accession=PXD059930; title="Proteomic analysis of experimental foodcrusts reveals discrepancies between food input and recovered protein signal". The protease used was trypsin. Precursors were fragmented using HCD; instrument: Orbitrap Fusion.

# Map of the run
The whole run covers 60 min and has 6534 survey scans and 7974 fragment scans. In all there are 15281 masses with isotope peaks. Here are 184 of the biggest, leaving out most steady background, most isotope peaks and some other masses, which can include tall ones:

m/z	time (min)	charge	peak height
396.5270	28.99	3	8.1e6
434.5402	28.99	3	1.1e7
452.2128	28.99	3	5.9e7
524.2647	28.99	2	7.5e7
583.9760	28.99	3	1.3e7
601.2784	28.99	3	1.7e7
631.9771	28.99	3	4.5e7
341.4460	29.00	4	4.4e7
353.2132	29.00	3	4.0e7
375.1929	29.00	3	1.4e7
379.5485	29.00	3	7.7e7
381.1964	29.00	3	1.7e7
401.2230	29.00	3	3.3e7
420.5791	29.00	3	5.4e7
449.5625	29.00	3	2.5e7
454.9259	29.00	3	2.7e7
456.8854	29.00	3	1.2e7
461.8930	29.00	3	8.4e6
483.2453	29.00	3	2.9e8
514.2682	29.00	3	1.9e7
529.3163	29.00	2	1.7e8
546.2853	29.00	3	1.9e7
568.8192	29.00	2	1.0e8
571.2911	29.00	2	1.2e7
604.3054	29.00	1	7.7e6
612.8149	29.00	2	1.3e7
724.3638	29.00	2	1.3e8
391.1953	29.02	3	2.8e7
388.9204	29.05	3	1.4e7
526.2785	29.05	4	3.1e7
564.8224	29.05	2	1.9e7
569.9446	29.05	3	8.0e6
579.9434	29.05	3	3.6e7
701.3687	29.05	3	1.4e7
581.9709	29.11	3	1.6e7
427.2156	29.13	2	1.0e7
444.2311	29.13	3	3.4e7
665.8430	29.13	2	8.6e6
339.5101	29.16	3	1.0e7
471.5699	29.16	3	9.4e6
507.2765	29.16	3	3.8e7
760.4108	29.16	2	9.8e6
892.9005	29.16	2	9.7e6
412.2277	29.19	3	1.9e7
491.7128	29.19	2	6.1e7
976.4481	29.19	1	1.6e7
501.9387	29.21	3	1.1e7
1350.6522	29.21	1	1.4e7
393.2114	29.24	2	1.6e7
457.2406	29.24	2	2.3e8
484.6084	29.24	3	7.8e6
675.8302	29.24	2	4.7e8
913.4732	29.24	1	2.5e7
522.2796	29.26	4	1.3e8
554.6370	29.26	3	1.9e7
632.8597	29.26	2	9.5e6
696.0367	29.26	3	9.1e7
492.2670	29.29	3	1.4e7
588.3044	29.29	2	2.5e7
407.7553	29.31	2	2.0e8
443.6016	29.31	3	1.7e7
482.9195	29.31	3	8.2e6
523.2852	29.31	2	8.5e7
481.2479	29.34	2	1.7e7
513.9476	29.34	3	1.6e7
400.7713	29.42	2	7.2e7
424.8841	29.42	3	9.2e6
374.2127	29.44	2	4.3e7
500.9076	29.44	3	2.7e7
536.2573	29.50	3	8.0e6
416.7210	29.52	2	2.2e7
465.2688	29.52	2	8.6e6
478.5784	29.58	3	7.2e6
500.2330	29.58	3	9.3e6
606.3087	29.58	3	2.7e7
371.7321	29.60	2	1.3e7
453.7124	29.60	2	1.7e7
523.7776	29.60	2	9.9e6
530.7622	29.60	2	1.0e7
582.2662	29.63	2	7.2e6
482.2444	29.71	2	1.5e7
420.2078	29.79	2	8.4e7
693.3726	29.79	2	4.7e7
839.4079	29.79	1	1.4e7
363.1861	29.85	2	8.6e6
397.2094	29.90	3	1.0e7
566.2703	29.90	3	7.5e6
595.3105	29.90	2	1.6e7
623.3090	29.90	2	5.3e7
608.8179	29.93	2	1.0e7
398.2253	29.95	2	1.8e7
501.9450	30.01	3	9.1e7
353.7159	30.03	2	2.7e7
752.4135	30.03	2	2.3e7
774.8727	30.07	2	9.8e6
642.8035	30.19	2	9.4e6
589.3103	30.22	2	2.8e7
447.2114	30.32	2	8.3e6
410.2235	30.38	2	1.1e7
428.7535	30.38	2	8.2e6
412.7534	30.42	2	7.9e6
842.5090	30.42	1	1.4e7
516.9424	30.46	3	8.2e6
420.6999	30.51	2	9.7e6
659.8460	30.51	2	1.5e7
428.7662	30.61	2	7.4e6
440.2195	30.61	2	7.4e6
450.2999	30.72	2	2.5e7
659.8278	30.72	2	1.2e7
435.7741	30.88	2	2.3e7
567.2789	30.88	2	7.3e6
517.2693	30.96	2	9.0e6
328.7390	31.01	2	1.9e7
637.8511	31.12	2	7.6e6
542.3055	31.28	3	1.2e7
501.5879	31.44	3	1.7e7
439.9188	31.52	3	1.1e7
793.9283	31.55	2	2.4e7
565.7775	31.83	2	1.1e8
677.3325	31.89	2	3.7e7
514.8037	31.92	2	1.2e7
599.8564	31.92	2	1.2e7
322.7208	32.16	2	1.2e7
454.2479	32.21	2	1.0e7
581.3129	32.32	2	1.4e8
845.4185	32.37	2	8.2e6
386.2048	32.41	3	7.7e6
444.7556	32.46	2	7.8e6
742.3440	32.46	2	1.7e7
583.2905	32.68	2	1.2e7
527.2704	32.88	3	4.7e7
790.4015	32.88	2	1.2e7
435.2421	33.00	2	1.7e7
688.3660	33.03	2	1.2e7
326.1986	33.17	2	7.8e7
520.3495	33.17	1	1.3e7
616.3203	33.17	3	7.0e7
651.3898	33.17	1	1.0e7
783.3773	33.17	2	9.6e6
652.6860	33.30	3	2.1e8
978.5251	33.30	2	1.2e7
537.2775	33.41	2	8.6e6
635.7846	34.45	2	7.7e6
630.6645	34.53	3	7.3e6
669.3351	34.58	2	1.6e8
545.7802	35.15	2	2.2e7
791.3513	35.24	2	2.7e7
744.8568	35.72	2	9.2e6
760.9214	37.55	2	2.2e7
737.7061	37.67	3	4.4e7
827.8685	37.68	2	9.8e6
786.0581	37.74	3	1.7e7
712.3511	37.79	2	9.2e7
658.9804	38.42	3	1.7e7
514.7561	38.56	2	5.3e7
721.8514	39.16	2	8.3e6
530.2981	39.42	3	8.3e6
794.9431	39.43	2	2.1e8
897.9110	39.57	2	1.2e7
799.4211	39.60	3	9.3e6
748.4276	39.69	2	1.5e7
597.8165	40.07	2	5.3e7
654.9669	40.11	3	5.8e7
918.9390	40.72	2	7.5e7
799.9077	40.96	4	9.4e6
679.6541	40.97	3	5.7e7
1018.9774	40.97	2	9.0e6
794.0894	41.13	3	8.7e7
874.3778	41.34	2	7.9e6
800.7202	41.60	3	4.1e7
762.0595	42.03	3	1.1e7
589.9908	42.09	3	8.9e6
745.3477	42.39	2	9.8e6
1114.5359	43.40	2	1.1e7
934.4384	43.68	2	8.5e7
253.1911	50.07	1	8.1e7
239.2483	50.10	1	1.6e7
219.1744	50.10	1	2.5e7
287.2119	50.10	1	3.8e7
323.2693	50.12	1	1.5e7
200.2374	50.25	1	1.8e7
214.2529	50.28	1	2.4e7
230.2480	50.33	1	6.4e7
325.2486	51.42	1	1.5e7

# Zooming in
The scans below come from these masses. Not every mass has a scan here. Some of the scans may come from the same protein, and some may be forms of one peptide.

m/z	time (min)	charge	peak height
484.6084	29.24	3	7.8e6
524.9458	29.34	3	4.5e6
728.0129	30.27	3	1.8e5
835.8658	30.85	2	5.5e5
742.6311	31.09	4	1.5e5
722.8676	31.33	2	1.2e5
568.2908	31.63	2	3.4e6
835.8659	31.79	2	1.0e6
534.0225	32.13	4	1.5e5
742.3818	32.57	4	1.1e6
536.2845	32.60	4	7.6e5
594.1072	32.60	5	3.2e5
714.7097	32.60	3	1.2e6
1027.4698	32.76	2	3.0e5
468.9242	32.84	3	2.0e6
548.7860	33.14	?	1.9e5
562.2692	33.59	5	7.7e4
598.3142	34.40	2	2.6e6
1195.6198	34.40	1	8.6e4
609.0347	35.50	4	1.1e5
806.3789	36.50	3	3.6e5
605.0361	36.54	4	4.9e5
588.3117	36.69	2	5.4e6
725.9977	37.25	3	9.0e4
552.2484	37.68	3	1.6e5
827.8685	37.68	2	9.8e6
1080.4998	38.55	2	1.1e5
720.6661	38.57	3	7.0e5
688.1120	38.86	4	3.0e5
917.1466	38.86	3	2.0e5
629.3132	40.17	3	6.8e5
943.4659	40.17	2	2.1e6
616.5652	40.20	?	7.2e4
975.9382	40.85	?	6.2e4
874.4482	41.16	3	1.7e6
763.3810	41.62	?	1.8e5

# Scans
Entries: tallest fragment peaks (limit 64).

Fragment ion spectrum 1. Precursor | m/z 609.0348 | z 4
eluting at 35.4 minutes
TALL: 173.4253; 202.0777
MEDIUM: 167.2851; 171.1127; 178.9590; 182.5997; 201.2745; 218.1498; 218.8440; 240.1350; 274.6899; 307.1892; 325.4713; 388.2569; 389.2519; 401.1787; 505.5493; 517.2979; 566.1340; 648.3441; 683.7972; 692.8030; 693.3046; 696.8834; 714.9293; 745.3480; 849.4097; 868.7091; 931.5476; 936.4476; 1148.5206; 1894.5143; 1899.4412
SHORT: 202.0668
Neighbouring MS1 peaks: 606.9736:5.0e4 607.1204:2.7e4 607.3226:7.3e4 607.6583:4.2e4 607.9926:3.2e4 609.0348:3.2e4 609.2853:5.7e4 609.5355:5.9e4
Assigned peaks: 218.1498 y2 +AK | 388.2569 y4 +AV | 517.2979 y5 +E | 648.3441 y6 +M | 849.4097 y8 +SN | 936.4476 y9 +S | 692.8030 b11++ | 745.3480 y7-NH3 | 240.1350 b2-H2O | 683.7972 b11-H2O++ | 693.3046 b11++ isotope
Peptide: EKSEYKM[+15.9949]EIDDLSSNMEAVAK [probable]

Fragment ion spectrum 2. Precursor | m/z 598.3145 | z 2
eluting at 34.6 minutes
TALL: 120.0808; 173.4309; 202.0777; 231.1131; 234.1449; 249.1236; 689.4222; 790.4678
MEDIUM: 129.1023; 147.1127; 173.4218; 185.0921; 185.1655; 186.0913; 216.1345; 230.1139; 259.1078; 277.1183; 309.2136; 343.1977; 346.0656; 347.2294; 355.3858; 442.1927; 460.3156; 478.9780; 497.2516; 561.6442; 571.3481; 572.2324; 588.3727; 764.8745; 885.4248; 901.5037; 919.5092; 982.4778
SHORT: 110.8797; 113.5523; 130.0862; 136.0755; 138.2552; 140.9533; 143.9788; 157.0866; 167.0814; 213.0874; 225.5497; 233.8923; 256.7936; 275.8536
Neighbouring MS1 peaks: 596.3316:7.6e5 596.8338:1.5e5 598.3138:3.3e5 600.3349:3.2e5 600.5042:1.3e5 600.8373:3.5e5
Assigned peaks: 147.1127 y1 +K | 234.1449 y2 +S | 347.2294 y3 +L | 460.3156 y4 +L | 588.3727 y5 +Q | 689.4222 y6 +T | 790.4678 y7 +T | 919.5092 y8 +E | 277.1183 b2 +EF | 129.1023 y1-H2O | 130.0862 y1-NH3 | 216.1345 y2-H2O | 571.3481 y5-NH3 | 901.5037 y8-H2O | 259.1078 b2-H2O | 249.1236 a2 | 230.1139 internal-TQ | 343.1977 internal-TQL | 120.0808 F immonium
Peptide: EFETTQLLSK [confident]

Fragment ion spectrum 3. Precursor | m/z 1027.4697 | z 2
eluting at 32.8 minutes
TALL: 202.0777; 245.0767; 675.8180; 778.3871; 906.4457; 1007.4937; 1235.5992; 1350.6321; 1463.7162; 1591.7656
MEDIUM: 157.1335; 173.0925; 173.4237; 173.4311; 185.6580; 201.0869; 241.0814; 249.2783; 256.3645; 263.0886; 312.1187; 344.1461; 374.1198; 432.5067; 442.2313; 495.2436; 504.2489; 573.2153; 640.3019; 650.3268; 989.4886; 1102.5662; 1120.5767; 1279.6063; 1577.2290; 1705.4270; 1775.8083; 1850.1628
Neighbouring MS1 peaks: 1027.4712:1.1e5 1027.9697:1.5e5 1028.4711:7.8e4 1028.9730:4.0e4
Assigned peaks: 263.0886 y2 +ED | 442.2313 b4 | 650.3268 b6 +AH | 778.3871 b7 +Q | 906.4457 b8 +Q | 1007.4937 b9 +T | 504.2489 b9++ | 1120.5767 b10 +L | 1235.5992 b11 +D | 1350.6321 b12 +D | 675.8180 b12++ | 1463.7162 b13 +L | 1591.7656 b14 +Q | 245.0767 y2-H2O | 374.1198 y3-H2O | 573.2153 y5-H2O | 989.4886 b9-H2O | 495.2436 b9-H2O++ | 1102.5662 b10-H2O | 157.1335 a2 | 173.0925 internal-EA-CO | 201.0869 internal-EA | 344.1461 internal-LDD
Peptide: ALQEAHQQTLDDLQAEED [confident]

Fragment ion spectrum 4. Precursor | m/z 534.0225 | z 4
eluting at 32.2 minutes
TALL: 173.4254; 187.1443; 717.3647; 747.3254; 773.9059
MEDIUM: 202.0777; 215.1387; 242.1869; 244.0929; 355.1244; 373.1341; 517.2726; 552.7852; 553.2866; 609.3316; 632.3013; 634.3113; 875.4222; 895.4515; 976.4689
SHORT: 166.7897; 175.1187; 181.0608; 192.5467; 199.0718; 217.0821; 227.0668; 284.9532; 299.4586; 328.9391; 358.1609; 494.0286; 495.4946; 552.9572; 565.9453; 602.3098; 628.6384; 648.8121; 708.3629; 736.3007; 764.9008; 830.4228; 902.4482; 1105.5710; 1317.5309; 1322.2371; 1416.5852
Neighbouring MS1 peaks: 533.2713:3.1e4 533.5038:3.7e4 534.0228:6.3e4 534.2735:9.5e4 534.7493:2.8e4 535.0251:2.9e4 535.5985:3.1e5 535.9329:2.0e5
Assigned peaks: 175.1187 y1 +R | 517.2726 y4 +ENV | 632.3013 y5 +D | 747.3254 y6 +N[+0.9840] | 875.4222 y7 +K | 976.4689 y8 +T | 552.7852 y9++ +K | 609.3316 y10++ +L | 717.3647 y12++ +SE | 773.9059 y13++ +L | 895.4515 y15++ +DQ | 215.1387 b2 +TL | 708.3629 y12-H2O++ | 764.9008 y13-H2O++ | 187.1443 a2 | 199.0718 internal-SE-H2O | 217.0821 internal-SE | 242.1869 internal-LK | 244.0929 internal-DQ | 355.1244 internal-EDQ-H2O | 358.1609 internal-LED | 373.1341 internal-EDQ
Peptide: TLEDQLSELKTKN[+0.9840]DENVR [possible]; else TLEDQLSEIKTKN[+0.9840]DENVR [possible]
Leucine and isoleucine cannot be told apart here.

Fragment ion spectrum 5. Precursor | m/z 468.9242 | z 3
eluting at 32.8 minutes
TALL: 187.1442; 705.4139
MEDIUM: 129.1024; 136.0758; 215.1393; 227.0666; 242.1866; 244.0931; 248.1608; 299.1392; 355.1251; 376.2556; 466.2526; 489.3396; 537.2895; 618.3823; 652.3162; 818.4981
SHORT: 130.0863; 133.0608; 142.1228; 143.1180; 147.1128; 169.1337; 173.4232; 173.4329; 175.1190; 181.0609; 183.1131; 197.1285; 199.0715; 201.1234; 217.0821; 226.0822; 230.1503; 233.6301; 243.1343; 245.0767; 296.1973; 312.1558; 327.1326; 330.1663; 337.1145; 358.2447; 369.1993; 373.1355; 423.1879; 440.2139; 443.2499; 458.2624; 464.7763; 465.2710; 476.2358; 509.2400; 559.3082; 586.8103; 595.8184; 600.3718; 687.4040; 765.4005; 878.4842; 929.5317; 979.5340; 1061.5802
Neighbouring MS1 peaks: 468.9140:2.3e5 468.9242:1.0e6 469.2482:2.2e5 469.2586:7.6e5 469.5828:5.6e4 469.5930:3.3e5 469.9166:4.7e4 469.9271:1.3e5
Assigned peaks: 147.1128 y1 +K | 248.1608 y2 +T | 376.2556 y3 +K | 489.3396 y4 +L | 618.3823 y5 +E | 705.4139 y6 +S | 818.4981 y7 +L | 1061.5802 y9 +DQ | 595.8184 y10++ +E | 215.1393 b2 +TL | 129.1024 y1-H2O | 130.0863 y1-NH3 | 230.1503 y2-H2O | 358.2447 y3-H2O | 600.3718 y5-H2O | 687.4040 y6-H2O | 929.5317 y8-NH3 | 464.7763 y8-H2O++ | 465.2710 y8-NH3++ | 586.8103 y10-H2O++ | 197.1285 b2-H2O | 187.1442 a2 | 183.1131 internal-LS-H2O | 199.0715 internal-SE-H2O | 201.1234 internal-LS | 217.0821 internal-SE | 227.0666 internal-ED-H2O | 242.1866 internal-LK | 243.1343 internal-LE | 244.0931 internal-DQ | 245.0767 internal-ED | 312.1558 internal-LSE-H2O | 330.1663 internal-LSE | 355.1251 internal-EDQ-H2O | 373.1355 internal-EDQ | 443.2499 internal-LSEL | 458.2624 internal-SELK
Peptide: TLEDQLSELKTK [possible]; else TLEDQLSEIKTK [possible]
Leucine and isoleucine cannot be told apart here.

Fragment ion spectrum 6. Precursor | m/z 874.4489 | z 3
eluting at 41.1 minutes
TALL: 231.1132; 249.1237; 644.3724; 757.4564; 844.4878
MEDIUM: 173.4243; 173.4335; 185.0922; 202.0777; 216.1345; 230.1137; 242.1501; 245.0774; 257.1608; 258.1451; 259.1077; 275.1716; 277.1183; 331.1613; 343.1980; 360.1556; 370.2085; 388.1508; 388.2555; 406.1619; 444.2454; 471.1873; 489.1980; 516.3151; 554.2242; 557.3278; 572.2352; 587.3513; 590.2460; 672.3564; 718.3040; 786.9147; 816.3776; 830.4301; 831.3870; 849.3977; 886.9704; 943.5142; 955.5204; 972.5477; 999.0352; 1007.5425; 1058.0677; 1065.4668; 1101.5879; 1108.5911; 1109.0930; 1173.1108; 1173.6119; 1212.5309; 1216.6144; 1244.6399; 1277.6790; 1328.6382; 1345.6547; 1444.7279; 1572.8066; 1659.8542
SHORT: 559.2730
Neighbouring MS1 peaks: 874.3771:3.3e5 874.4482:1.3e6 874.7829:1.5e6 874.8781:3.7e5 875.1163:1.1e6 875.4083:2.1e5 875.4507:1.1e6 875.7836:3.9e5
Assigned peaks: 275.1716 y2 +QK | 388.2555 y3 +L | 516.3151 y4 +Q | 587.3513 y5 +A | 644.3724 y6 +G | 757.4564 y7 +L | 844.4878 y8 +S | 972.5477 y9 +Q | 1101.5879 y10 +E | 1216.6144 y11 +D | 1345.6547 y12 +E | 1444.7279 y13 +V | 786.9147 y14++ +K | 1659.8542 y15 +S | 830.4301 y15++ | 886.9704 y16++ +L | 943.5142 y17++ +L | 1007.5425 y18++ +Q | 1058.0677 y19++ +T | 1108.5911 y20++ +T | 1173.1108 y21++ +E | 277.1183 b2 +EF | 406.1619 b3 +E | 849.3977 b7 | 257.1608 y2-H2O | 258.1451 y2-NH3 | 955.5204 y9-NH3 | 1328.6382 y12-NH3 | 999.0352 y18-NH3++ | 259.1077 b2-H2O | 388.1508 b3-H2O | 489.1980 b4-H2O | 590.2460 b5-H2O | 718.3040 b6-H2O | 831.3870 b7-H2O | 249.1237 a2 | 216.1345 internal-SK | 230.1137 internal-TQ | 242.1501 internal-QL | 245.0774 internal-ED | 331.1613 internal-TTQ | 343.1980 internal-TQL | 370.2085 internal-QLQ | 444.2454 internal-TTQL | 1109.0930 y20++ isotope | 1173.6119 y21++ isotope
Peptide: EFETTQLLSKVEDEQSLGAQLQK [confident]

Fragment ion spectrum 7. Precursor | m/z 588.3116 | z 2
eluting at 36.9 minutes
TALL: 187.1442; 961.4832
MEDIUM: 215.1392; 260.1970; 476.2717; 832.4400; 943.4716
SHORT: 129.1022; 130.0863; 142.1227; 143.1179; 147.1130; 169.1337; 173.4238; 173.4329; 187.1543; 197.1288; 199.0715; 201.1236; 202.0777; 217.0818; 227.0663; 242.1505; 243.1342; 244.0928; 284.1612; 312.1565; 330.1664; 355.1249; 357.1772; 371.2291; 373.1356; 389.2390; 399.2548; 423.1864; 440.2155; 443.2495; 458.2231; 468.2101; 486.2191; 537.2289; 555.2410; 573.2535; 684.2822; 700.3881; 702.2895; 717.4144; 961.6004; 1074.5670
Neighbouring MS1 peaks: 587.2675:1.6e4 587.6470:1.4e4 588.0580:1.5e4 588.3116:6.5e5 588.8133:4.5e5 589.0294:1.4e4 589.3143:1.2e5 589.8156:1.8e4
Assigned peaks: 147.1130 y1 +K | 260.1970 y2 +L | 389.2390 y3 +E | 476.2717 y4 +S | 717.4144 y6 +QL | 832.4400 y7 +D | 961.4832 y8 +E | 1074.5670 y9 +L | 215.1392 b2 +TL | 129.1022 y1-H2O | 130.0863 y1-NH3 | 371.2291 y3-H2O | 700.3881 y6-NH3 | 943.4716 y8-H2O | 197.1288 b2-H2O | 187.1442 a2 | 199.0715 internal-SE-H2O | 201.1236 internal-LS | 217.0818 internal-SE | 242.1505 internal-QL | 243.1342 internal-LE | 244.0928 internal-DQ | 312.1565 internal-LSE-H2O | 330.1664 internal-LSE | 355.1249 internal-EDQ-H2O | 357.1772 internal-DQL | 373.1356 internal-EDQ | 443.2495 internal-LSEL | 458.2231 internal-QLSE | 486.2191 internal-LEDQ
Peptide: TLEDQLSELK [unlikely]; else TLEDQLSEIK [unlikely]; else TIEDQLSELK [unlikely]
Leucine and isoleucine cannot be told apart here.

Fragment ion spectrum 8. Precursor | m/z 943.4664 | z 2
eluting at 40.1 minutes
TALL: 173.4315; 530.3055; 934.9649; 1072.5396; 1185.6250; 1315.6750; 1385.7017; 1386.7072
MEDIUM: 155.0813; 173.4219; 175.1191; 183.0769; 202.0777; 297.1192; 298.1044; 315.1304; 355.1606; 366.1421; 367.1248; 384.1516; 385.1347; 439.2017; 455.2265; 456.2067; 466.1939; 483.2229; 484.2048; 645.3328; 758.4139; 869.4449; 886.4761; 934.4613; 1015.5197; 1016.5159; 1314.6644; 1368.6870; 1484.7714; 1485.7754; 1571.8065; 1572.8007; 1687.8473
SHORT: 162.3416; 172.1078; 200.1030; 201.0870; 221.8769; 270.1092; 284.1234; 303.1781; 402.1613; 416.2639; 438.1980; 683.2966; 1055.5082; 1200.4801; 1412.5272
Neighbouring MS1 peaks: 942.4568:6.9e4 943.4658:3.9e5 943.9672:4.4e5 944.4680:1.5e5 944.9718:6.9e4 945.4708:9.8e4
Assigned peaks: 175.1191 y1 +R | 303.1781 y2 +Q | 416.2639 y3 +L | 530.3055 y4 +N | 645.3328 y5 +D | 758.4139 y6 +I | 886.4761 y7 +Q | 1015.5197 y8 +E | 1072.5396 y9 +G | 1185.6250 y10 +L | 1314.6644 y11 +E | 1385.7017 y12 +A | 1484.7714 y13 +V | 1571.8065 y14 +S | 200.1030 b2 +QA | 315.1304 b3 +D | 402.1613 b4 +S | 869.4449 y7-NH3 | 1055.5082 y9-NH3 | 1368.6870 y12-NH3 | 183.0769 b2-NH3 | 297.1192 b3-H2O | 298.1044 b3-NH3 | 384.1516 b4-H2O | 385.1347 b4-NH3 | 483.2229 b5-H2O | 484.2048 b5-NH3 | 683.2966 b7-H2O | 172.1078 a2 | 934.4613 precursor-H2O++ | 201.0870 internal-AE | 1016.5159 y8 isotope | 1315.6750 y11 isotope | 1386.7072 y12 isotope | 1485.7754 y13 isotope | 1572.8007 y14 isotope
Peptide: QADSVAELGEQIDNLQR [confident]

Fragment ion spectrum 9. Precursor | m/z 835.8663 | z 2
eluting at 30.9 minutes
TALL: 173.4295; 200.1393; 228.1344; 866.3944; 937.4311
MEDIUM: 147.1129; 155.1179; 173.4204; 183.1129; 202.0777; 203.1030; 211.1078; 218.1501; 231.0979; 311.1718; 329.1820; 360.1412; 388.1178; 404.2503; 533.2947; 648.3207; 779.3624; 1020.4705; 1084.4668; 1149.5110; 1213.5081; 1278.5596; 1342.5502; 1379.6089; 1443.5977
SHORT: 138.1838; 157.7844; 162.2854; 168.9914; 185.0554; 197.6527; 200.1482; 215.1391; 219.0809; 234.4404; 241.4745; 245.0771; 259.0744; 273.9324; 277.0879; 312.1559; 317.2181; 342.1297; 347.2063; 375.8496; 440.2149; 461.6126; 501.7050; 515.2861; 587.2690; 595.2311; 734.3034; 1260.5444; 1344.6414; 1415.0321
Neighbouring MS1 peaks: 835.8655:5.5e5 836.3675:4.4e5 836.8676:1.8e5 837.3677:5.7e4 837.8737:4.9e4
Assigned peaks: 147.1129 y1 +K | 218.1501 y2 +A | 317.2181 y3 +V | 404.2503 y4 +S | 533.2947 y5 +E | 648.3207 y6 +D | 779.3624 y7 +M | 866.3944 y8 +S | 937.4311 y9 +A | 1084.4668 y10 +M[+15.9949] | 1213.5081 y11 +E | 1342.5502 y12 +E | 1443.5977 y13 +T | 228.1344 b2 +NL | 329.1820 b3 +T | 587.2690 b5 +EE | 734.3034 b6 +M[+15.9949] | 515.2861 y5-H2O | 1020.4705 y10-CH4SO | 1149.5110 y11-CH4SO | 1278.5596 y12-CH4SO | 1379.6089 y13-CH4SO | 211.1078 b2-NH3 | 311.1718 b3-H2O | 312.1559 b3-NH3 | 440.2149 b4-H2O | 200.1393 a2 | 203.1030 internal-TE-CO | 215.1391 internal-LT | 219.0809 internal-M[+15.9949]A | 231.0979 internal-TE | 245.0771 internal-DE | 259.0744 internal-EM[+15.9949]-H2O | 277.0879 internal-EM[+15.9949] | 342.1297 internal-TEE-H2O | 360.1412 internal-TEE
Peptide: NLTEEM[+15.9949]ASMDESVAK [confident]

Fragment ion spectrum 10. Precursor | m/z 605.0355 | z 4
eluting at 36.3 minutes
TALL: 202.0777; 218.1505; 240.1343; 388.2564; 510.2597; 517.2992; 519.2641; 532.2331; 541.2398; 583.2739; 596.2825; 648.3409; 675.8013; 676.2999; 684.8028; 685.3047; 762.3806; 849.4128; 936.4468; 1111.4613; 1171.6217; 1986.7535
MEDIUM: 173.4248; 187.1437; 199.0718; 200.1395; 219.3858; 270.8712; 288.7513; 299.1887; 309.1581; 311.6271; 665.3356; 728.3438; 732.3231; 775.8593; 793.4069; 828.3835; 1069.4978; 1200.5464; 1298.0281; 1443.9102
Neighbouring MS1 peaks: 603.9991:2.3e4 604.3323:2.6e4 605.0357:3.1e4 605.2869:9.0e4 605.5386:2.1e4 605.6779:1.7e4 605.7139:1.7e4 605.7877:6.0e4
Against scan 1, the neutral mass is about 16.00 Da lighter. The peaks in common include scan 1's y2, y4, y5, y6, y8 and y9. Moved by the same mass, divided by the ion's charge: that scan's b11++ to 684.8028.
Assigned peaks: 218.1505 y2 +AK | 388.2564 y4 +AV | 517.2992 y5 +E | 648.3409 y6 +M | 762.3806 y7 +N | 849.4128 y8 +S | 936.4468 y9 +S | 684.8028 b11++ | 828.3835 b14++ +LSS | 200.1395 y2-H2O | 240.1343 b2-H2O | 675.8013 b11-H2O++ | 775.8593 b13-H2O++ | 685.3047 b11++ isotope
Peptide: EKSEYKMEIDDLSSNMEAVAK [probable]

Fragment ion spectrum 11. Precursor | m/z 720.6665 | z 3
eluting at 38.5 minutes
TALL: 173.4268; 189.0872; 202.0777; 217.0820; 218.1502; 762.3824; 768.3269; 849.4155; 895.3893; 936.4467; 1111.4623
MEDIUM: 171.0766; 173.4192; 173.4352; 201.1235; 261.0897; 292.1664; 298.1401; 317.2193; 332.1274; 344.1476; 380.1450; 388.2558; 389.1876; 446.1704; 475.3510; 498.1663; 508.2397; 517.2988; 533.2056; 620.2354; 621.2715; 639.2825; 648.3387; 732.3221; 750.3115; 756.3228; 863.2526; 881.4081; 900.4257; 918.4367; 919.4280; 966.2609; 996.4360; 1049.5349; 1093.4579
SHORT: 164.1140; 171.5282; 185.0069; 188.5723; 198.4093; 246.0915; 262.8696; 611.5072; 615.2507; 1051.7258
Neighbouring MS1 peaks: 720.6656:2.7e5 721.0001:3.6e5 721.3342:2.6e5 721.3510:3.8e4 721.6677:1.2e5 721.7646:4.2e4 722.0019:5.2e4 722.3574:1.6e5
Relative to scan 10, this peptide measures about 257.14 Da lighter. Shared peaks include scan 10's y2, y4, y5, y6, y7, y8 and y9.
Assigned peaks: 218.1502 y2 +AK | 317.2193 y3 +V | 388.2558 y4 +A | 517.2988 y5 +E | 648.3387 y6 +M | 762.3824 y7 +N | 849.4155 y8 +S | 936.4467 y9 +S | 1049.5349 y10 +L | 217.0820 b2 +SE | 380.1450 b3 +Y | 508.2397 b4 +K | 639.2825 b5 +M | 768.3269 b6 +E | 881.4081 b7 +I | 996.4360 b8 +D | 1111.4623 b9 +D | 201.1235 y2-NH3 | 918.4367 y9-H2O | 919.4280 y9-NH3 | 621.2715 b5-H2O | 750.3115 b6-H2O | 1093.4579 b9-H2O | 189.0872 a2 | 246.0915 internal-NM | 261.0897 internal-ME | 292.1664 internal-YK | 332.1274 internal-MEA | 344.1476 internal-IDD | 389.1876 internal-KME | 446.1704 internal-NMEA
Peptide: SEYKMEIDDLSSNMEAVAK [confident]

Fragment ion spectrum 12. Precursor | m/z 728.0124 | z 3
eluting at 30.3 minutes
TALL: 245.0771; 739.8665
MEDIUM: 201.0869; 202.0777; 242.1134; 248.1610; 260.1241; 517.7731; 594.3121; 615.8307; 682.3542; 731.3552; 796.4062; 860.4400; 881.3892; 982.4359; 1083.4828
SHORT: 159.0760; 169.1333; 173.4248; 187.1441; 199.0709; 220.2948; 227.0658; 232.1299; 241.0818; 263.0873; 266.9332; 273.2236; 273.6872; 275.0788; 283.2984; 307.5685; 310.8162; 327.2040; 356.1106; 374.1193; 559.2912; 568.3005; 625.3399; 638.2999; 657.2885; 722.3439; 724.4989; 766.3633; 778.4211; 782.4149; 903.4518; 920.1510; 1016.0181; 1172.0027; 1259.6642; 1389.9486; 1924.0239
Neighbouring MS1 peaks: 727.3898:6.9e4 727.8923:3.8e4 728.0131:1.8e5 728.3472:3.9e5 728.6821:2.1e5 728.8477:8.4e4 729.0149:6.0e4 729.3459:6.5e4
Against scan 3, the neutral mass is about 128.09 Da heavier. The peaks in common include that scan's y2. Shifted by that mass, divided by the ion's charge: scan 3's b6 to 778.4211 (b7 here), b9++ to 568.3005 (b10++ here), b12++ to 739.8665 (b13++ here).
Assigned peaks: 263.0873 y2 +ED | 778.4211 b7 | 517.7731 b9++ +QQ | 568.3005 b10++ +T | 682.3542 b12++ +LD | 739.8665 b13++ +D | 796.4062 b14++ +L | 860.4400 b15++ +Q | 245.0771 y2-H2O | 374.1193 y3-H2O | 559.2912 b10-H2O++ | 615.8307 b11-H2O++ | 731.3552 b13-NH3++ | 722.3439 precursor-NH3+++ | 201.0869 internal-EA
Peptide: KALQEAHQQTLDDLQAEED [probable]

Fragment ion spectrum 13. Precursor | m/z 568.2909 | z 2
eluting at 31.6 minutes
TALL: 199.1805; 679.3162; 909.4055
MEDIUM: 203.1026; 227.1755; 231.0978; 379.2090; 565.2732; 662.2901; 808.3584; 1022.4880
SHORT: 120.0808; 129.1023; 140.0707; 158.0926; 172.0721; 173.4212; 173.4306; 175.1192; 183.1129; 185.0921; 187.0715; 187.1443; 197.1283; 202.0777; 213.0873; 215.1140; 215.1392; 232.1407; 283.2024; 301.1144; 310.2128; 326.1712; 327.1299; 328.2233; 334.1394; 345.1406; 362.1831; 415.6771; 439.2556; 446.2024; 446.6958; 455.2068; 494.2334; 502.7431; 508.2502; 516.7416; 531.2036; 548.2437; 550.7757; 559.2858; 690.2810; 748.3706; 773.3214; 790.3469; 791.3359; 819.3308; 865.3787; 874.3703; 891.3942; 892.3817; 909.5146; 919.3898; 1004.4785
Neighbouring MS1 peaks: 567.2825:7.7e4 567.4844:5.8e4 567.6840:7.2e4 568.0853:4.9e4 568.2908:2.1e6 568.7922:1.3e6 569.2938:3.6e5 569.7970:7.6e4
Assigned peaks: 175.1192 y1 +R | 232.1407 y2 +G | 379.2090 y3 +F | 508.2502 y4 +E | 565.2732 y5 +G | 679.3162 y6 +N | 808.3584 y7 +E | 909.4055 y8 +T | 455.2068 y8++ | 1022.4880 y9 +L | 227.1755 b2 +LL | 328.2233 b3 +T | 158.0926 y1-NH3 | 215.1140 y2-NH3 | 362.1831 y3-NH3 | 548.2437 y5-NH3 | 662.2901 y6-NH3 | 790.3469 y7-H2O | 791.3359 y7-NH3 | 891.3942 y8-H2O | 892.3817 y8-NH3 | 446.2024 y8-H2O++ | 446.6958 y8-NH3++ | 1004.4785 y9-H2O | 502.7431 y9-H2O++ | 310.2128 b3-H2O | 439.2556 b4-H2O | 199.1805 a2 | 559.2858 precursor-H2O++ | 172.0721 internal-NG | 187.0715 internal-GE | 187.1443 internal-LT-CO | 197.1283 internal-LT-H2O | 203.1026 internal-TE-CO | 213.0873 internal-TE-H2O | 215.1392 internal-LT | 231.0978 internal-TE | 301.1144 internal-ENG | 327.1299 internal-TEN-H2O | 334.1394 internal-GEF | 345.1406 internal-TEN | 120.0808 F immonium
Peptide: LLTENGEFGR [confident]

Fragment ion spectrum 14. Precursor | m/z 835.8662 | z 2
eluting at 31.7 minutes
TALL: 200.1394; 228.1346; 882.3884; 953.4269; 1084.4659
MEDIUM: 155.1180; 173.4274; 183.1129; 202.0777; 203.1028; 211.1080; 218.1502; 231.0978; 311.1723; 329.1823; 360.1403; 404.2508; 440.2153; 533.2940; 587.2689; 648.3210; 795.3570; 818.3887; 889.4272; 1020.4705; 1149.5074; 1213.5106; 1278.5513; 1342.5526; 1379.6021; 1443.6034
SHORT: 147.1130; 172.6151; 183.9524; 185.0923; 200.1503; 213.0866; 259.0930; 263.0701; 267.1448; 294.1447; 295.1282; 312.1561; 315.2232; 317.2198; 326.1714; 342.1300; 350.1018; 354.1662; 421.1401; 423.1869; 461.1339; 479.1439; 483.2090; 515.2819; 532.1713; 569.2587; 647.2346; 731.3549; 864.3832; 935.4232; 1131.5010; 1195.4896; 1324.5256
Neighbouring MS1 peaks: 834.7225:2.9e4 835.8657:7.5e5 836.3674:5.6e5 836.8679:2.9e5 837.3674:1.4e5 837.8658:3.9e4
The same precursor as scan 9. A modification may sit on another residue here, which would move the fragments between the two sites. Shared peaks include that scan's y3, y4, y5, y6, y10, y11, y12 and y13.
Assigned peaks: 147.1130 y1 +K | 218.1502 y2 +A | 317.2198 y3 +V | 404.2508 y4 +S | 533.2940 y5 +E | 648.3210 y6 +D | 795.3570 y7 +M[+15.9949] | 882.3884 y8 +S | 953.4269 y9 +A | 1084.4659 y10 +M | 1213.5106 y11 +E | 1342.5526 y12 +E | 1443.6034 y13 +T | 228.1346 b2 +NL | 329.1823 b3 +T | 587.2689 b5 +EE | 515.2819 y5-H2O | 731.3549 y7-CH4SO | 818.3887 y8-CH4SO | 864.3832 y8-H2O | 889.4272 y9-CH4SO | 935.4232 y9-H2O | 1020.4705 y10-CH4SO | 1149.5074 y11-CH4SO | 1195.4896 y11-H2O | 1278.5513 y12-CH4SO | 1379.6021 y13-CH4SO | 211.1080 b2-NH3 | 311.1723 b3-H2O | 312.1561 b3-NH3 | 440.2153 b4-H2O | 569.2587 b5-H2O | 200.1394 a2 | 203.1028 internal-TE-CO | 213.0866 internal-TE-H2O | 231.0978 internal-TE | 259.0930 internal-EE | 263.0701 internal-M[+15.9949]D | 342.1300 internal-TEE-H2O | 350.1018 internal-SM[+15.9949]D | 360.1403 internal-TEE | 421.1401 internal-ASM[+15.9949]D | 479.1439 internal-SM[+15.9949]DE
Peptide: NLTEEMASM[+15.9949]DESVAK [confident]

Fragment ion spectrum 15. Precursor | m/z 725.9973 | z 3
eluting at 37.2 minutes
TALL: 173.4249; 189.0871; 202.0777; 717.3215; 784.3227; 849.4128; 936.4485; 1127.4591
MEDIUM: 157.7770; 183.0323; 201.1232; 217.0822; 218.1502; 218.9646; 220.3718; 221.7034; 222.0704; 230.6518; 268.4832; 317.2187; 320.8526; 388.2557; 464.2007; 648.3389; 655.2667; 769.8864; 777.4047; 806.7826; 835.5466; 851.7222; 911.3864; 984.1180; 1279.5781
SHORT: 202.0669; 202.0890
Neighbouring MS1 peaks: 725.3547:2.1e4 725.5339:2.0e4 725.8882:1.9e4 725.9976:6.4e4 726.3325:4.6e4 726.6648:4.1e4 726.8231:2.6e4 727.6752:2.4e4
Compared with scan 11, this peptide measures about 15.99 Da heavier. The peaks in common include that scan's b2, y2, y3, y4, y6, y8 and y9. Moved by the same mass: that scan's b6 to 784.3227, b9 to 1127.4591.
Assigned peaks: 218.1502 y2 +AK | 317.2187 y3 +V | 388.2557 y4 +A | 648.3389 y6 +ME | 849.4128 y8 +SN | 936.4485 y9 +S | 1279.5781 y12 +DDL | 217.0822 b2 +SE | 784.3227 b6 | 1127.4591 b9 +IDD | 201.1232 y2-NH3 | 189.0871 a2
Peptide: SEYKM[+15.9949]EIDDLSSNMEAVAK [confident]

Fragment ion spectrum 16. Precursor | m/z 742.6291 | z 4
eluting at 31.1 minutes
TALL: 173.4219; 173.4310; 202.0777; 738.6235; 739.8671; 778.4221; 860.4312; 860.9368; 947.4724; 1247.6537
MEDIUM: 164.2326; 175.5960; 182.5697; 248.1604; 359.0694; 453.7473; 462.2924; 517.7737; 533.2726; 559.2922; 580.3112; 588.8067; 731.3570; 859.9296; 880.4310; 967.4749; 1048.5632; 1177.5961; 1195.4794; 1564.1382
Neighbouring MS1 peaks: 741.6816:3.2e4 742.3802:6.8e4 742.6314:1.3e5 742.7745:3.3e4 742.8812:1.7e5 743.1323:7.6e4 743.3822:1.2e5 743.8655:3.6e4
Assigned peaks: 248.1604 y2 +TK | 462.2924 y4 +TL | 1048.5632 y9 | 1177.5961 y10 +E | 967.4749 y17++ | 778.4221 b7 | 453.7473 b8++ +Q | 517.7737 b9++ +Q | 739.8671 b13++ | 860.4312 b15++ +LQ | 559.2922 b10-H2O++ | 731.3570 b13-NH3++ | 860.9368 b15++ isotope
Peptide: KALQEAHQQTLDDLQAEEDKVN[+0.9840]TLTK [possible]; else KALQEAHQQTLDDLQ[+0.9840]AEEDKVNTLTK [unlikely]; else KALQEAHQQTLDDLQAEEDKVNTLTK with an M+1 precursor [unlikely]

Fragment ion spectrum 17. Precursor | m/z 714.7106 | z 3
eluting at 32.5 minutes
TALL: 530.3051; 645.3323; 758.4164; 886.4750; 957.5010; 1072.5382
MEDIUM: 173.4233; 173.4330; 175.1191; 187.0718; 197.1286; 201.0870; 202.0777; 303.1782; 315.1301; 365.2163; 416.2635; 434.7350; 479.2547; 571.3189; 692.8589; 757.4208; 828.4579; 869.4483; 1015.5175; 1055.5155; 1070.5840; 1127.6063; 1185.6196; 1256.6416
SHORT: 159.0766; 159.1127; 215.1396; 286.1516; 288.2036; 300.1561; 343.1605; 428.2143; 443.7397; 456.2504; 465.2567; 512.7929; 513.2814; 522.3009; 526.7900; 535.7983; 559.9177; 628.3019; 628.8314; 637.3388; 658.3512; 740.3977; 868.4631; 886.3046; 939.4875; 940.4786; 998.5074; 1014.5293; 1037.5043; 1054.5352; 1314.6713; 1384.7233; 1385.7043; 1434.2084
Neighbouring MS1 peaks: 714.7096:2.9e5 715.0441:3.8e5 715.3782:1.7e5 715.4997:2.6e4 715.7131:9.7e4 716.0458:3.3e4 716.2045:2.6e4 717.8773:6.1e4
Relative to scan 8, this peptide measures about 256.19 Da heavier. Shared peaks include scan 8's y5, y6, y7, y8, y9, y10, y11 and y12. Shifted by that mass: scan 8's b3 to 571.3189 (b5 here), b4 to 658.3512 (b6 here).
Assigned peaks: 175.1191 y1 +R | 303.1782 y2 +Q | 416.2635 y3 +L | 530.3051 y4 +N | 645.3323 y5 +D | 758.4164 y6 +I | 886.4750 y7 +Q | 443.7397 y7++ | 1015.5175 y8 +E | 1072.5382 y9 +G | 1185.6196 y10 +L | 1314.6713 y11 +E | 1385.7043 y12 +A | 571.3189 b5 | 658.3512 b6 +S | 757.4208 b7 +V | 828.4579 b8 +A | 957.5010 b9 +E | 479.2547 b9++ | 1070.5840 b10 +L | 535.7983 b10++ | 1127.6063 b11 +G | 1256.6416 b12 +E | 628.8314 b12++ | 692.8589 b13++ +Q | 286.1516 y2-NH3 | 513.2814 y4-NH3 | 628.3019 y5-NH3 | 868.4631 y7-H2O | 869.4483 y7-NH3 | 434.7350 y7-H2O++ | 1054.5352 y9-H2O | 1055.5155 y9-NH3 | 740.3977 b7-NH3 | 939.4875 b9-H2O | 940.4786 b9-NH3 | 526.7900 b10-H2O++ | 159.0766 internal-AD-CO | 187.0718 internal-AD | 201.0870 internal-AE | 300.1561 internal-VAE | 315.1301 internal-QAD | 343.1605 internal-IDN | 428.2143 internal-LGEQ
Peptide: KKQADSVAELGEQIDNLQR [confident]

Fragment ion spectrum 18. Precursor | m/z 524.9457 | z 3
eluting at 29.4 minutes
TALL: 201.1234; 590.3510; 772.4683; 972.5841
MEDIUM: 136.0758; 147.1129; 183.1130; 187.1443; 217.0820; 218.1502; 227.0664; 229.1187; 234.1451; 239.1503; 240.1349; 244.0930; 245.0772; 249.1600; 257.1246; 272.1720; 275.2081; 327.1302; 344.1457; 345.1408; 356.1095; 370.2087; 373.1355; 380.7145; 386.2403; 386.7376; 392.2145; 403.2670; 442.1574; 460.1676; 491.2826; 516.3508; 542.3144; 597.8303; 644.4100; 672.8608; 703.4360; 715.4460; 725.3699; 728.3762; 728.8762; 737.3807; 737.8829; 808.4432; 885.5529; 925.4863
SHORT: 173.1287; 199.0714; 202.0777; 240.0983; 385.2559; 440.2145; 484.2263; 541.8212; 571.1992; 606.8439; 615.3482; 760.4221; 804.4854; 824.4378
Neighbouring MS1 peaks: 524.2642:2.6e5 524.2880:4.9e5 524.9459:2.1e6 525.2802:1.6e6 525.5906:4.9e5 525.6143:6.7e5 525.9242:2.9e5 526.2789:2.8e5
Assigned peaks: 147.1129 y1 +K | 275.2081 y2 +K | 403.2670 y3 +Q | 516.3508 y4 +L | 644.4100 y5 +Q | 715.4460 y6 +A | 772.4683 y7 +G | 386.7376 y7++ | 885.5529 y8 +L | 972.5841 y9 +S | 615.3482 y11++ +EQ | 672.8608 y12++ +D | 737.3807 y13++ +E | 229.1187 b2 +VE | 344.1457 b3 +D | 385.2559 y3-H2O | 386.2403 y3-NH3 | 541.8212 y10-H2O++ | 542.3144 y10-NH3++ | 728.3762 y13-H2O++ | 201.1234 a2 | 217.0820 internal-ED-CO | 227.0664 internal-ED-H2O | 245.0772 internal-ED | 257.1246 internal-GAQ | 327.1302 internal-EQS-H2O | 345.1408 internal-EQS | 370.2087 internal-QLQ | 373.1355 internal-DEQ | 460.1676 internal-DEQS | 728.8762 y13-H2O++ isotope | 737.8829 y13++ isotope
Peptide: VEDEQSLGAQLQKK [confident]

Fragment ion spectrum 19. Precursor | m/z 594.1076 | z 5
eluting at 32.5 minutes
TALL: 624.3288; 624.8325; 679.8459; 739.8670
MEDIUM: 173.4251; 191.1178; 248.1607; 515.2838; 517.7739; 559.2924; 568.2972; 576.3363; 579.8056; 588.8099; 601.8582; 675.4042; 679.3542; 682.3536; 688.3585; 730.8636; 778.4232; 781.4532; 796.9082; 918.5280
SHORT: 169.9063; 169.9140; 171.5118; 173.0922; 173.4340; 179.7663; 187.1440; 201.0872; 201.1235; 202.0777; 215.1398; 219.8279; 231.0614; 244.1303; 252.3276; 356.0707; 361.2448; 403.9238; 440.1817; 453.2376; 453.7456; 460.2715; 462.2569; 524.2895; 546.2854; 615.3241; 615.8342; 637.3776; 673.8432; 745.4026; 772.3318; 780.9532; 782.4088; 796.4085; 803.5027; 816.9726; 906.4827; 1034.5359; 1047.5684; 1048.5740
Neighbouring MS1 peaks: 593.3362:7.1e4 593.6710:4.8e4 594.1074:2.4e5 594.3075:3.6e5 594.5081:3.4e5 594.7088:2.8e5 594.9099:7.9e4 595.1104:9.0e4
Relative to scan 12, the neutral mass is about 784.49 Da heavier. The peaks in common include scan 12's b7, b9++, b10++, b12++, b13++ and b14++. Shifted by that mass: scan 12's y2 to 1047.5684 (y9 here).
Assigned peaks: 248.1607 y2 +TK | 361.2448 y3 +L | 576.3363 y5 +NT | 675.4042 y6 +V | 803.5027 y7 +K | 918.5280 y8 +D | 1047.5684 y9 +E | 524.2895 y9++ | 588.8099 y10++ +E | 624.3288 y11++ +A | 688.3585 y12++ +Q | 778.4232 b7 | 906.4827 b8 +Q | 453.7456 b8++ | 1034.5359 b9 +Q | 517.7739 b9++ | 568.2972 b10++ +T | 682.3536 b12++ +LD | 739.8670 b13++ +D | 796.4085 b14++ +L | 515.2838 y9-H2O++ | 579.8056 y10-H2O++ | 615.3241 y11-H2O++ | 679.3542 y12-H2O++ | 679.8459 y12-NH3++ | 559.2924 b10-H2O++ | 615.8342 b11-H2O++ | 673.8432 b12-NH3++ | 730.8636 b13-H2O++ | 173.0922 internal-EA-CO | 187.1440 internal-TL-CO | 201.0872 internal-EA | 215.1398 internal-TL | 231.0614 internal-DD | 244.1303 internal-DK | 624.8325 y11++ isotope | 796.9082 b14++ isotope | 1048.5740 y9 isotope
Peptide: KALQEAHQQTLDDLQAEEDKVNTLTK [confident]

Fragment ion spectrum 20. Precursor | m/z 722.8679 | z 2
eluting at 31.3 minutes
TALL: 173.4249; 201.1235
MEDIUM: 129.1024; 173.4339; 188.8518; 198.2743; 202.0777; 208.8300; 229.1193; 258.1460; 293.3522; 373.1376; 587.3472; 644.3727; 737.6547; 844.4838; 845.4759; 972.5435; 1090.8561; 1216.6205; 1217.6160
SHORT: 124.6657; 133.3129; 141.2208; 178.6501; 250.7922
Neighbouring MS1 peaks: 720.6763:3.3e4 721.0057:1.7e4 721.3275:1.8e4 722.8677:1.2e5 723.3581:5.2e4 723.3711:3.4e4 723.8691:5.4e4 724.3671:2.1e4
Compared with scan 18, the neutral mass is about 128.09 Da lighter. The peaks in common include scan 18's b2. Moved by the same mass: scan 18's y6 to 587.3472 (y5 here), y7 to 644.3727 (y6 here), y9 to 844.4838 (y8 here).
Assigned peaks: 587.3472 y5 | 644.3727 y6 +G | 844.4838 y8 +SL | 972.5435 y9 +Q | 1216.6205 y11 +DE | 229.1193 b2 +VE | 129.1024 y1-H2O | 258.1460 y2-NH3 | 201.1235 a2 | 373.1376 internal-DEQ
Peptide: VEDEQSLGAQLQK [probable]

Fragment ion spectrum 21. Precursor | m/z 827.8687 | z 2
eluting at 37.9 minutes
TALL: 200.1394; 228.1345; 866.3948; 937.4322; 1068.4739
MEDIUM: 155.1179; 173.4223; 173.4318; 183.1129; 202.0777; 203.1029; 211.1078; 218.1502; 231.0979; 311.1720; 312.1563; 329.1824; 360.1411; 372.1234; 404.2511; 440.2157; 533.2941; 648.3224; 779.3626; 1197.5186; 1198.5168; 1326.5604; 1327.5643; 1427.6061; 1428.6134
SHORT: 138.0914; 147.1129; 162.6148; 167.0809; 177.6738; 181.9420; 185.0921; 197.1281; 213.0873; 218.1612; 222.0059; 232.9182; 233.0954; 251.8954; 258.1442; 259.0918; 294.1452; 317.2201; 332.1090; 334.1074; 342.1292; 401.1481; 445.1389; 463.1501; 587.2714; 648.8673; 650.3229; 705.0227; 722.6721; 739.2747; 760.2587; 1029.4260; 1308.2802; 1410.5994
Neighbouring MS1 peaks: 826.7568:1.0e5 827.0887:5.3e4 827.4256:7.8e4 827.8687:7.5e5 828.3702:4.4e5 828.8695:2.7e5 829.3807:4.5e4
Compared with scan 14, this peptide measures about 16.00 Da lighter. The peaks in common include scan 14's b3, b5, y1, y2, y3, y4, y5 and y6. Shifted by that mass: scan 14's y7 to 779.3626, y8 to 866.3948, y9 to 937.4322, y10 to 1068.4739, y11 to 1197.5186.
Assigned peaks: 147.1129 y1 +K | 218.1502 y2 +A | 317.2201 y3 +V | 404.2511 y4 +S | 533.2941 y5 +E | 648.3224 y6 +D | 779.3626 y7 +M | 866.3948 y8 +S | 937.4322 y9 +A | 1068.4739 y10 +M | 1197.5186 y11 +E | 1326.5604 y12 +E | 1427.6061 y13 +T | 228.1345 b2 +NL | 329.1824 b3 +T | 587.2714 b5 +EE | 211.1078 b2-NH3 | 311.1720 b3-H2O | 312.1563 b3-NH3 | 440.2157 b4-H2O | 200.1394 a2 | 203.1029 internal-TE-CO | 213.0873 internal-TE-H2O | 231.0979 internal-TE | 258.1442 internal-SVA | 259.0918 internal-EE | 332.1090 internal-DES | 334.1074 internal-SMD | 342.1292 internal-TEE-H2O | 360.1411 internal-TEE | 463.1501 internal-SMDE | 1198.5168 y11 isotope | 1327.5643 y12 isotope | 1428.6134 y13 isotope
Peptide: NLTEEMASMDESVAK [confident]

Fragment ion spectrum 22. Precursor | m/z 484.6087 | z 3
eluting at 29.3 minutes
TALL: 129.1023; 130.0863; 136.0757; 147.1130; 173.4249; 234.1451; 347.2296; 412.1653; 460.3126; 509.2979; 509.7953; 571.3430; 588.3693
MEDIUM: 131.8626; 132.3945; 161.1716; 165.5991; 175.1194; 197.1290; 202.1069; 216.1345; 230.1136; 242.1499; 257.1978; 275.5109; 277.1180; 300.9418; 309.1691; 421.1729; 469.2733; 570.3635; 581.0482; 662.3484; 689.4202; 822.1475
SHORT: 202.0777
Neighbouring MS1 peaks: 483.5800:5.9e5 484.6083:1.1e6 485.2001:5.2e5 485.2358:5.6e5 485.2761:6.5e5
Against scan 2, this peptide measures about 256.19 Da heavier. The peaks in common include that scan's y1, y2, y3, y4, y5 and y6.
Assigned peaks: 147.1130 y1 +K | 234.1451 y2 +S | 347.2296 y3 +L | 460.3126 y4 +L | 588.3693 y5 +Q | 689.4202 y6 +T | 257.1978 b2 +KK | 129.1023 b2++ | 662.3484 b5 +EFE | 130.0863 y1-NH3 | 216.1345 y2-H2O | 570.3635 y5-H2O | 571.3430 y5-NH3 | 230.1136 internal-TQ | 242.1499 internal-QL | 277.1180 internal-EF
Peptide: KKEFETTQLLSK [confident]

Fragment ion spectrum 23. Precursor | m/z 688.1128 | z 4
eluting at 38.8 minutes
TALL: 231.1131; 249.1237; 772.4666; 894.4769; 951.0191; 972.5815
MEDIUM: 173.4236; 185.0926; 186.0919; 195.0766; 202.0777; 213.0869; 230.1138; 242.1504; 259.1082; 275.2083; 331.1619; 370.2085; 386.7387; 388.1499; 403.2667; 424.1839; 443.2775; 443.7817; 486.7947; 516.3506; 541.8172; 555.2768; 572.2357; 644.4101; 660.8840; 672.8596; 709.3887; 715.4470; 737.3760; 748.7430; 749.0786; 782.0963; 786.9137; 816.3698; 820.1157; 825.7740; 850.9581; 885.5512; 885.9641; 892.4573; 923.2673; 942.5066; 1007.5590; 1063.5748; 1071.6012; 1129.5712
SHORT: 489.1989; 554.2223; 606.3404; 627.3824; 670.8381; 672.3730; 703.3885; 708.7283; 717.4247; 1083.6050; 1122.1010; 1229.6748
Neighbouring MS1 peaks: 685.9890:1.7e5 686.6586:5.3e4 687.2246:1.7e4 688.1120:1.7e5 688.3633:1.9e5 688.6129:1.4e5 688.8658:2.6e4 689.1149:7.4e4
Relative to scan 6, this peptide measures about 128.10 Da heavier. Shifted by that mass: scan 6's y2 to 403.2667 (y3 here), y3 to 516.3506 (y4 here), y4 to 644.4101 (y5 here), y5 to 715.4470 (y6 here), y6 to 772.4666 (y7 here).
Assigned peaks: 275.2083 y2 +KK | 403.2667 y3 +Q | 516.3506 y4 +L | 644.4101 y5 +Q | 715.4470 y6 +A | 772.4666 y7 +G | 386.7387 y7++ | 885.5512 y8 +L | 443.2775 y8++ | 972.5815 y9 +S | 486.7947 y9++ | 1229.6748 y11 +EQ | 672.8596 y12++ +D | 737.3760 y13++ +E | 786.9137 y14++ +V | 850.9581 y15++ +K | 894.4769 y16++ +S | 951.0191 y17++ +L | 1007.5590 y18++ +L | 1071.6012 y19++ +Q | 1122.1010 y20++ +T | 782.0963 y21+++ +T | 627.3824 y5-NH3 | 1083.6050 y10-NH3 | 541.8172 y10-H2O++ | 606.3404 y11-H2O++ | 885.9641 y16-NH3++ | 942.5066 y17-NH3++ | 259.1082 b2-H2O | 388.1499 b3-H2O | 489.1989 b4-H2O | 249.1237 a2 | 230.1138 internal-TQ | 242.1504 internal-QL | 331.1619 internal-TTQ | 370.2085 internal-QLQ | 443.7817 y8++ isotope
Peptide: EFETTQLLSKVEDEQSLGAQLQKK [confident]

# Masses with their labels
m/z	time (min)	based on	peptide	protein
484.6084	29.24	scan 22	KKEFETTQLLSK	Myosin heavy chain, fast skeletal muscle (A0ABM3CJA1)
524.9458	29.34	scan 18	VEDEQSLGAQLQKK	Myosin heavy chain, fast skeletal muscle (A0ABM3CJA1)
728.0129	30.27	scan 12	KALQEAHQQTLDDLQAEED	Myosin heavy chain, fast skeletal muscle (A0ABM3CJA1) (or a close relative)
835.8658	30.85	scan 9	NLTEEM[+15.9949]ASMDESVAK	Myosin heavy chain, fast skeletal muscle (A0ABM3CJA1)
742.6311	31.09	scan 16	KALQEAHQQTLDDLQAEEDKVN[+0.9840]TLTK (modification uncertain)	Myosin heavy chain, fast skeletal muscle (A0ABM3CJA1) (or a close relative)
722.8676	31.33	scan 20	VEDEQSLGAQLQK	Myosin heavy chain, fast skeletal muscle (A0ABM3CJA1)
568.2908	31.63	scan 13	LLTENGEFGR	Myosin heavy chain, fast skeletal muscle (A0ABM3CJA1)
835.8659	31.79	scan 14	NLTEEMASM[+15.9949]DESVAK	Myosin heavy chain, fast skeletal muscle (A0ABM3CJA1)
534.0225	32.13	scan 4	TLEDQLSELKTKN[+0.9840]DENVR (I or L uncertain)	Myosin heavy chain, fast skeletal muscle (A0ABM3CJA1)
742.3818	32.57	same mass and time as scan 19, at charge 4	KALQEAHQQTLDDLQAEEDKVNTLTK	Myosin heavy chain, fast skeletal muscle (A0ABM3CJA1) (or a close relative)
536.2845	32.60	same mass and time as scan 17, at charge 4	KKQADSVAELGEQIDNLQR	Myosin heavy chain, fast skeletal muscle (A0ABM3CJA1)
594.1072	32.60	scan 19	KALQEAHQQTLDDLQAEEDKVNTLTK	Myosin heavy chain, fast skeletal muscle (A0ABM3CJA1) (or a close relative)
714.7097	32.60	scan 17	KKQADSVAELGEQIDNLQR	Myosin heavy chain, fast skeletal muscle (A0ABM3CJA1)
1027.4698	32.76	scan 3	ALQEAHQQTLDDLQAEED	Myosin heavy chain, fast skeletal muscle (A0ABM3CJA1) (or a close relative)
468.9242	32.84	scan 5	TLEDQLSELKTK (I or L uncertain)	Myosin heavy chain, fast skeletal muscle (A0ABM3CJA1)
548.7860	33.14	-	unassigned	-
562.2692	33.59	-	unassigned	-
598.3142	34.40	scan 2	EFETTQLLSK	Myosin heavy chain, fast skeletal muscle (A0ABM3CJA1)
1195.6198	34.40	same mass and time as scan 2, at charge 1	EFETTQLLSK	Myosin heavy chain, fast skeletal muscle (A0ABM3CJA1)
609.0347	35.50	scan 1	EKSEYKM[+15.9949]EIDDLSSNMEAVAK	Myosin heavy chain, fast skeletal muscle (A0ABM3CJA1)
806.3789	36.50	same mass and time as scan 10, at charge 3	EKSEYKMEIDDLSSNMEAVAK	Myosin heavy chain, fast skeletal muscle (A0ABM3CJA1)
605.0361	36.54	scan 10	EKSEYKMEIDDLSSNMEAVAK	Myosin heavy chain, fast skeletal muscle (A0ABM3CJA1)
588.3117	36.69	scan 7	TLEDQLSELK (I or L uncertain)	Myosin heavy chain, fast skeletal muscle (A0ABM3CJA1)
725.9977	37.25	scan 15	SEYKM[+15.9949]EIDDLSSNMEAVAK	Myosin heavy chain, fast skeletal muscle (A0ABM3CJA1)
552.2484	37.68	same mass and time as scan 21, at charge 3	NLTEEMASMDESVAK	Myosin heavy chain, fast skeletal muscle (A0ABM3CJA1)
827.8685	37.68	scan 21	NLTEEMASMDESVAK	Myosin heavy chain, fast skeletal muscle (A0ABM3CJA1)
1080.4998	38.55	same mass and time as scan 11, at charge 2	SEYKMEIDDLSSNMEAVAK	Myosin heavy chain, fast skeletal muscle (A0ABM3CJA1)
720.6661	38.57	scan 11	SEYKMEIDDLSSNMEAVAK	Myosin heavy chain, fast skeletal muscle (A0ABM3CJA1)
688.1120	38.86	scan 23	EFETTQLLSKVEDEQSLGAQLQKK	Myosin heavy chain, fast skeletal muscle (A0ABM3CJA1)
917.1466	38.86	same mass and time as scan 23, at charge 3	EFETTQLLSKVEDEQSLGAQLQKK	Myosin heavy chain, fast skeletal muscle (A0ABM3CJA1)
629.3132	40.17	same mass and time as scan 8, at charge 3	QADSVAELGEQIDNLQR	Myosin heavy chain, fast skeletal muscle (A0ABM3CJA1)
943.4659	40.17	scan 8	QADSVAELGEQIDNLQR	Myosin heavy chain, fast skeletal muscle (A0ABM3CJA1)
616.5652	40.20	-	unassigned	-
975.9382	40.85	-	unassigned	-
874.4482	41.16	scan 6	EFETTQLLSKVEDEQSLGAQLQK	Myosin heavy chain, fast skeletal muscle (A0ABM3CJA1)
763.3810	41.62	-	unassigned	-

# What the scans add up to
- Scans 1, 2, 3, 4, 5, 6, 7, 8, 9, 10, 11, 12, 13, 14, 15, 16, 17, 18, 19, 20, 21, 22 and 23: 18 peptides of Myosin heavy chain, fast skeletal muscle (LOC106591213, A0ABM3CJA1, Salmo salar). These scans cover residues 979-993, 999-1024, 1084-1109, 1196-1214, 1222-1242, 1253-1270 and 1282-1291 of its 1937 residues. 3 of the peptides could also come from a close relative.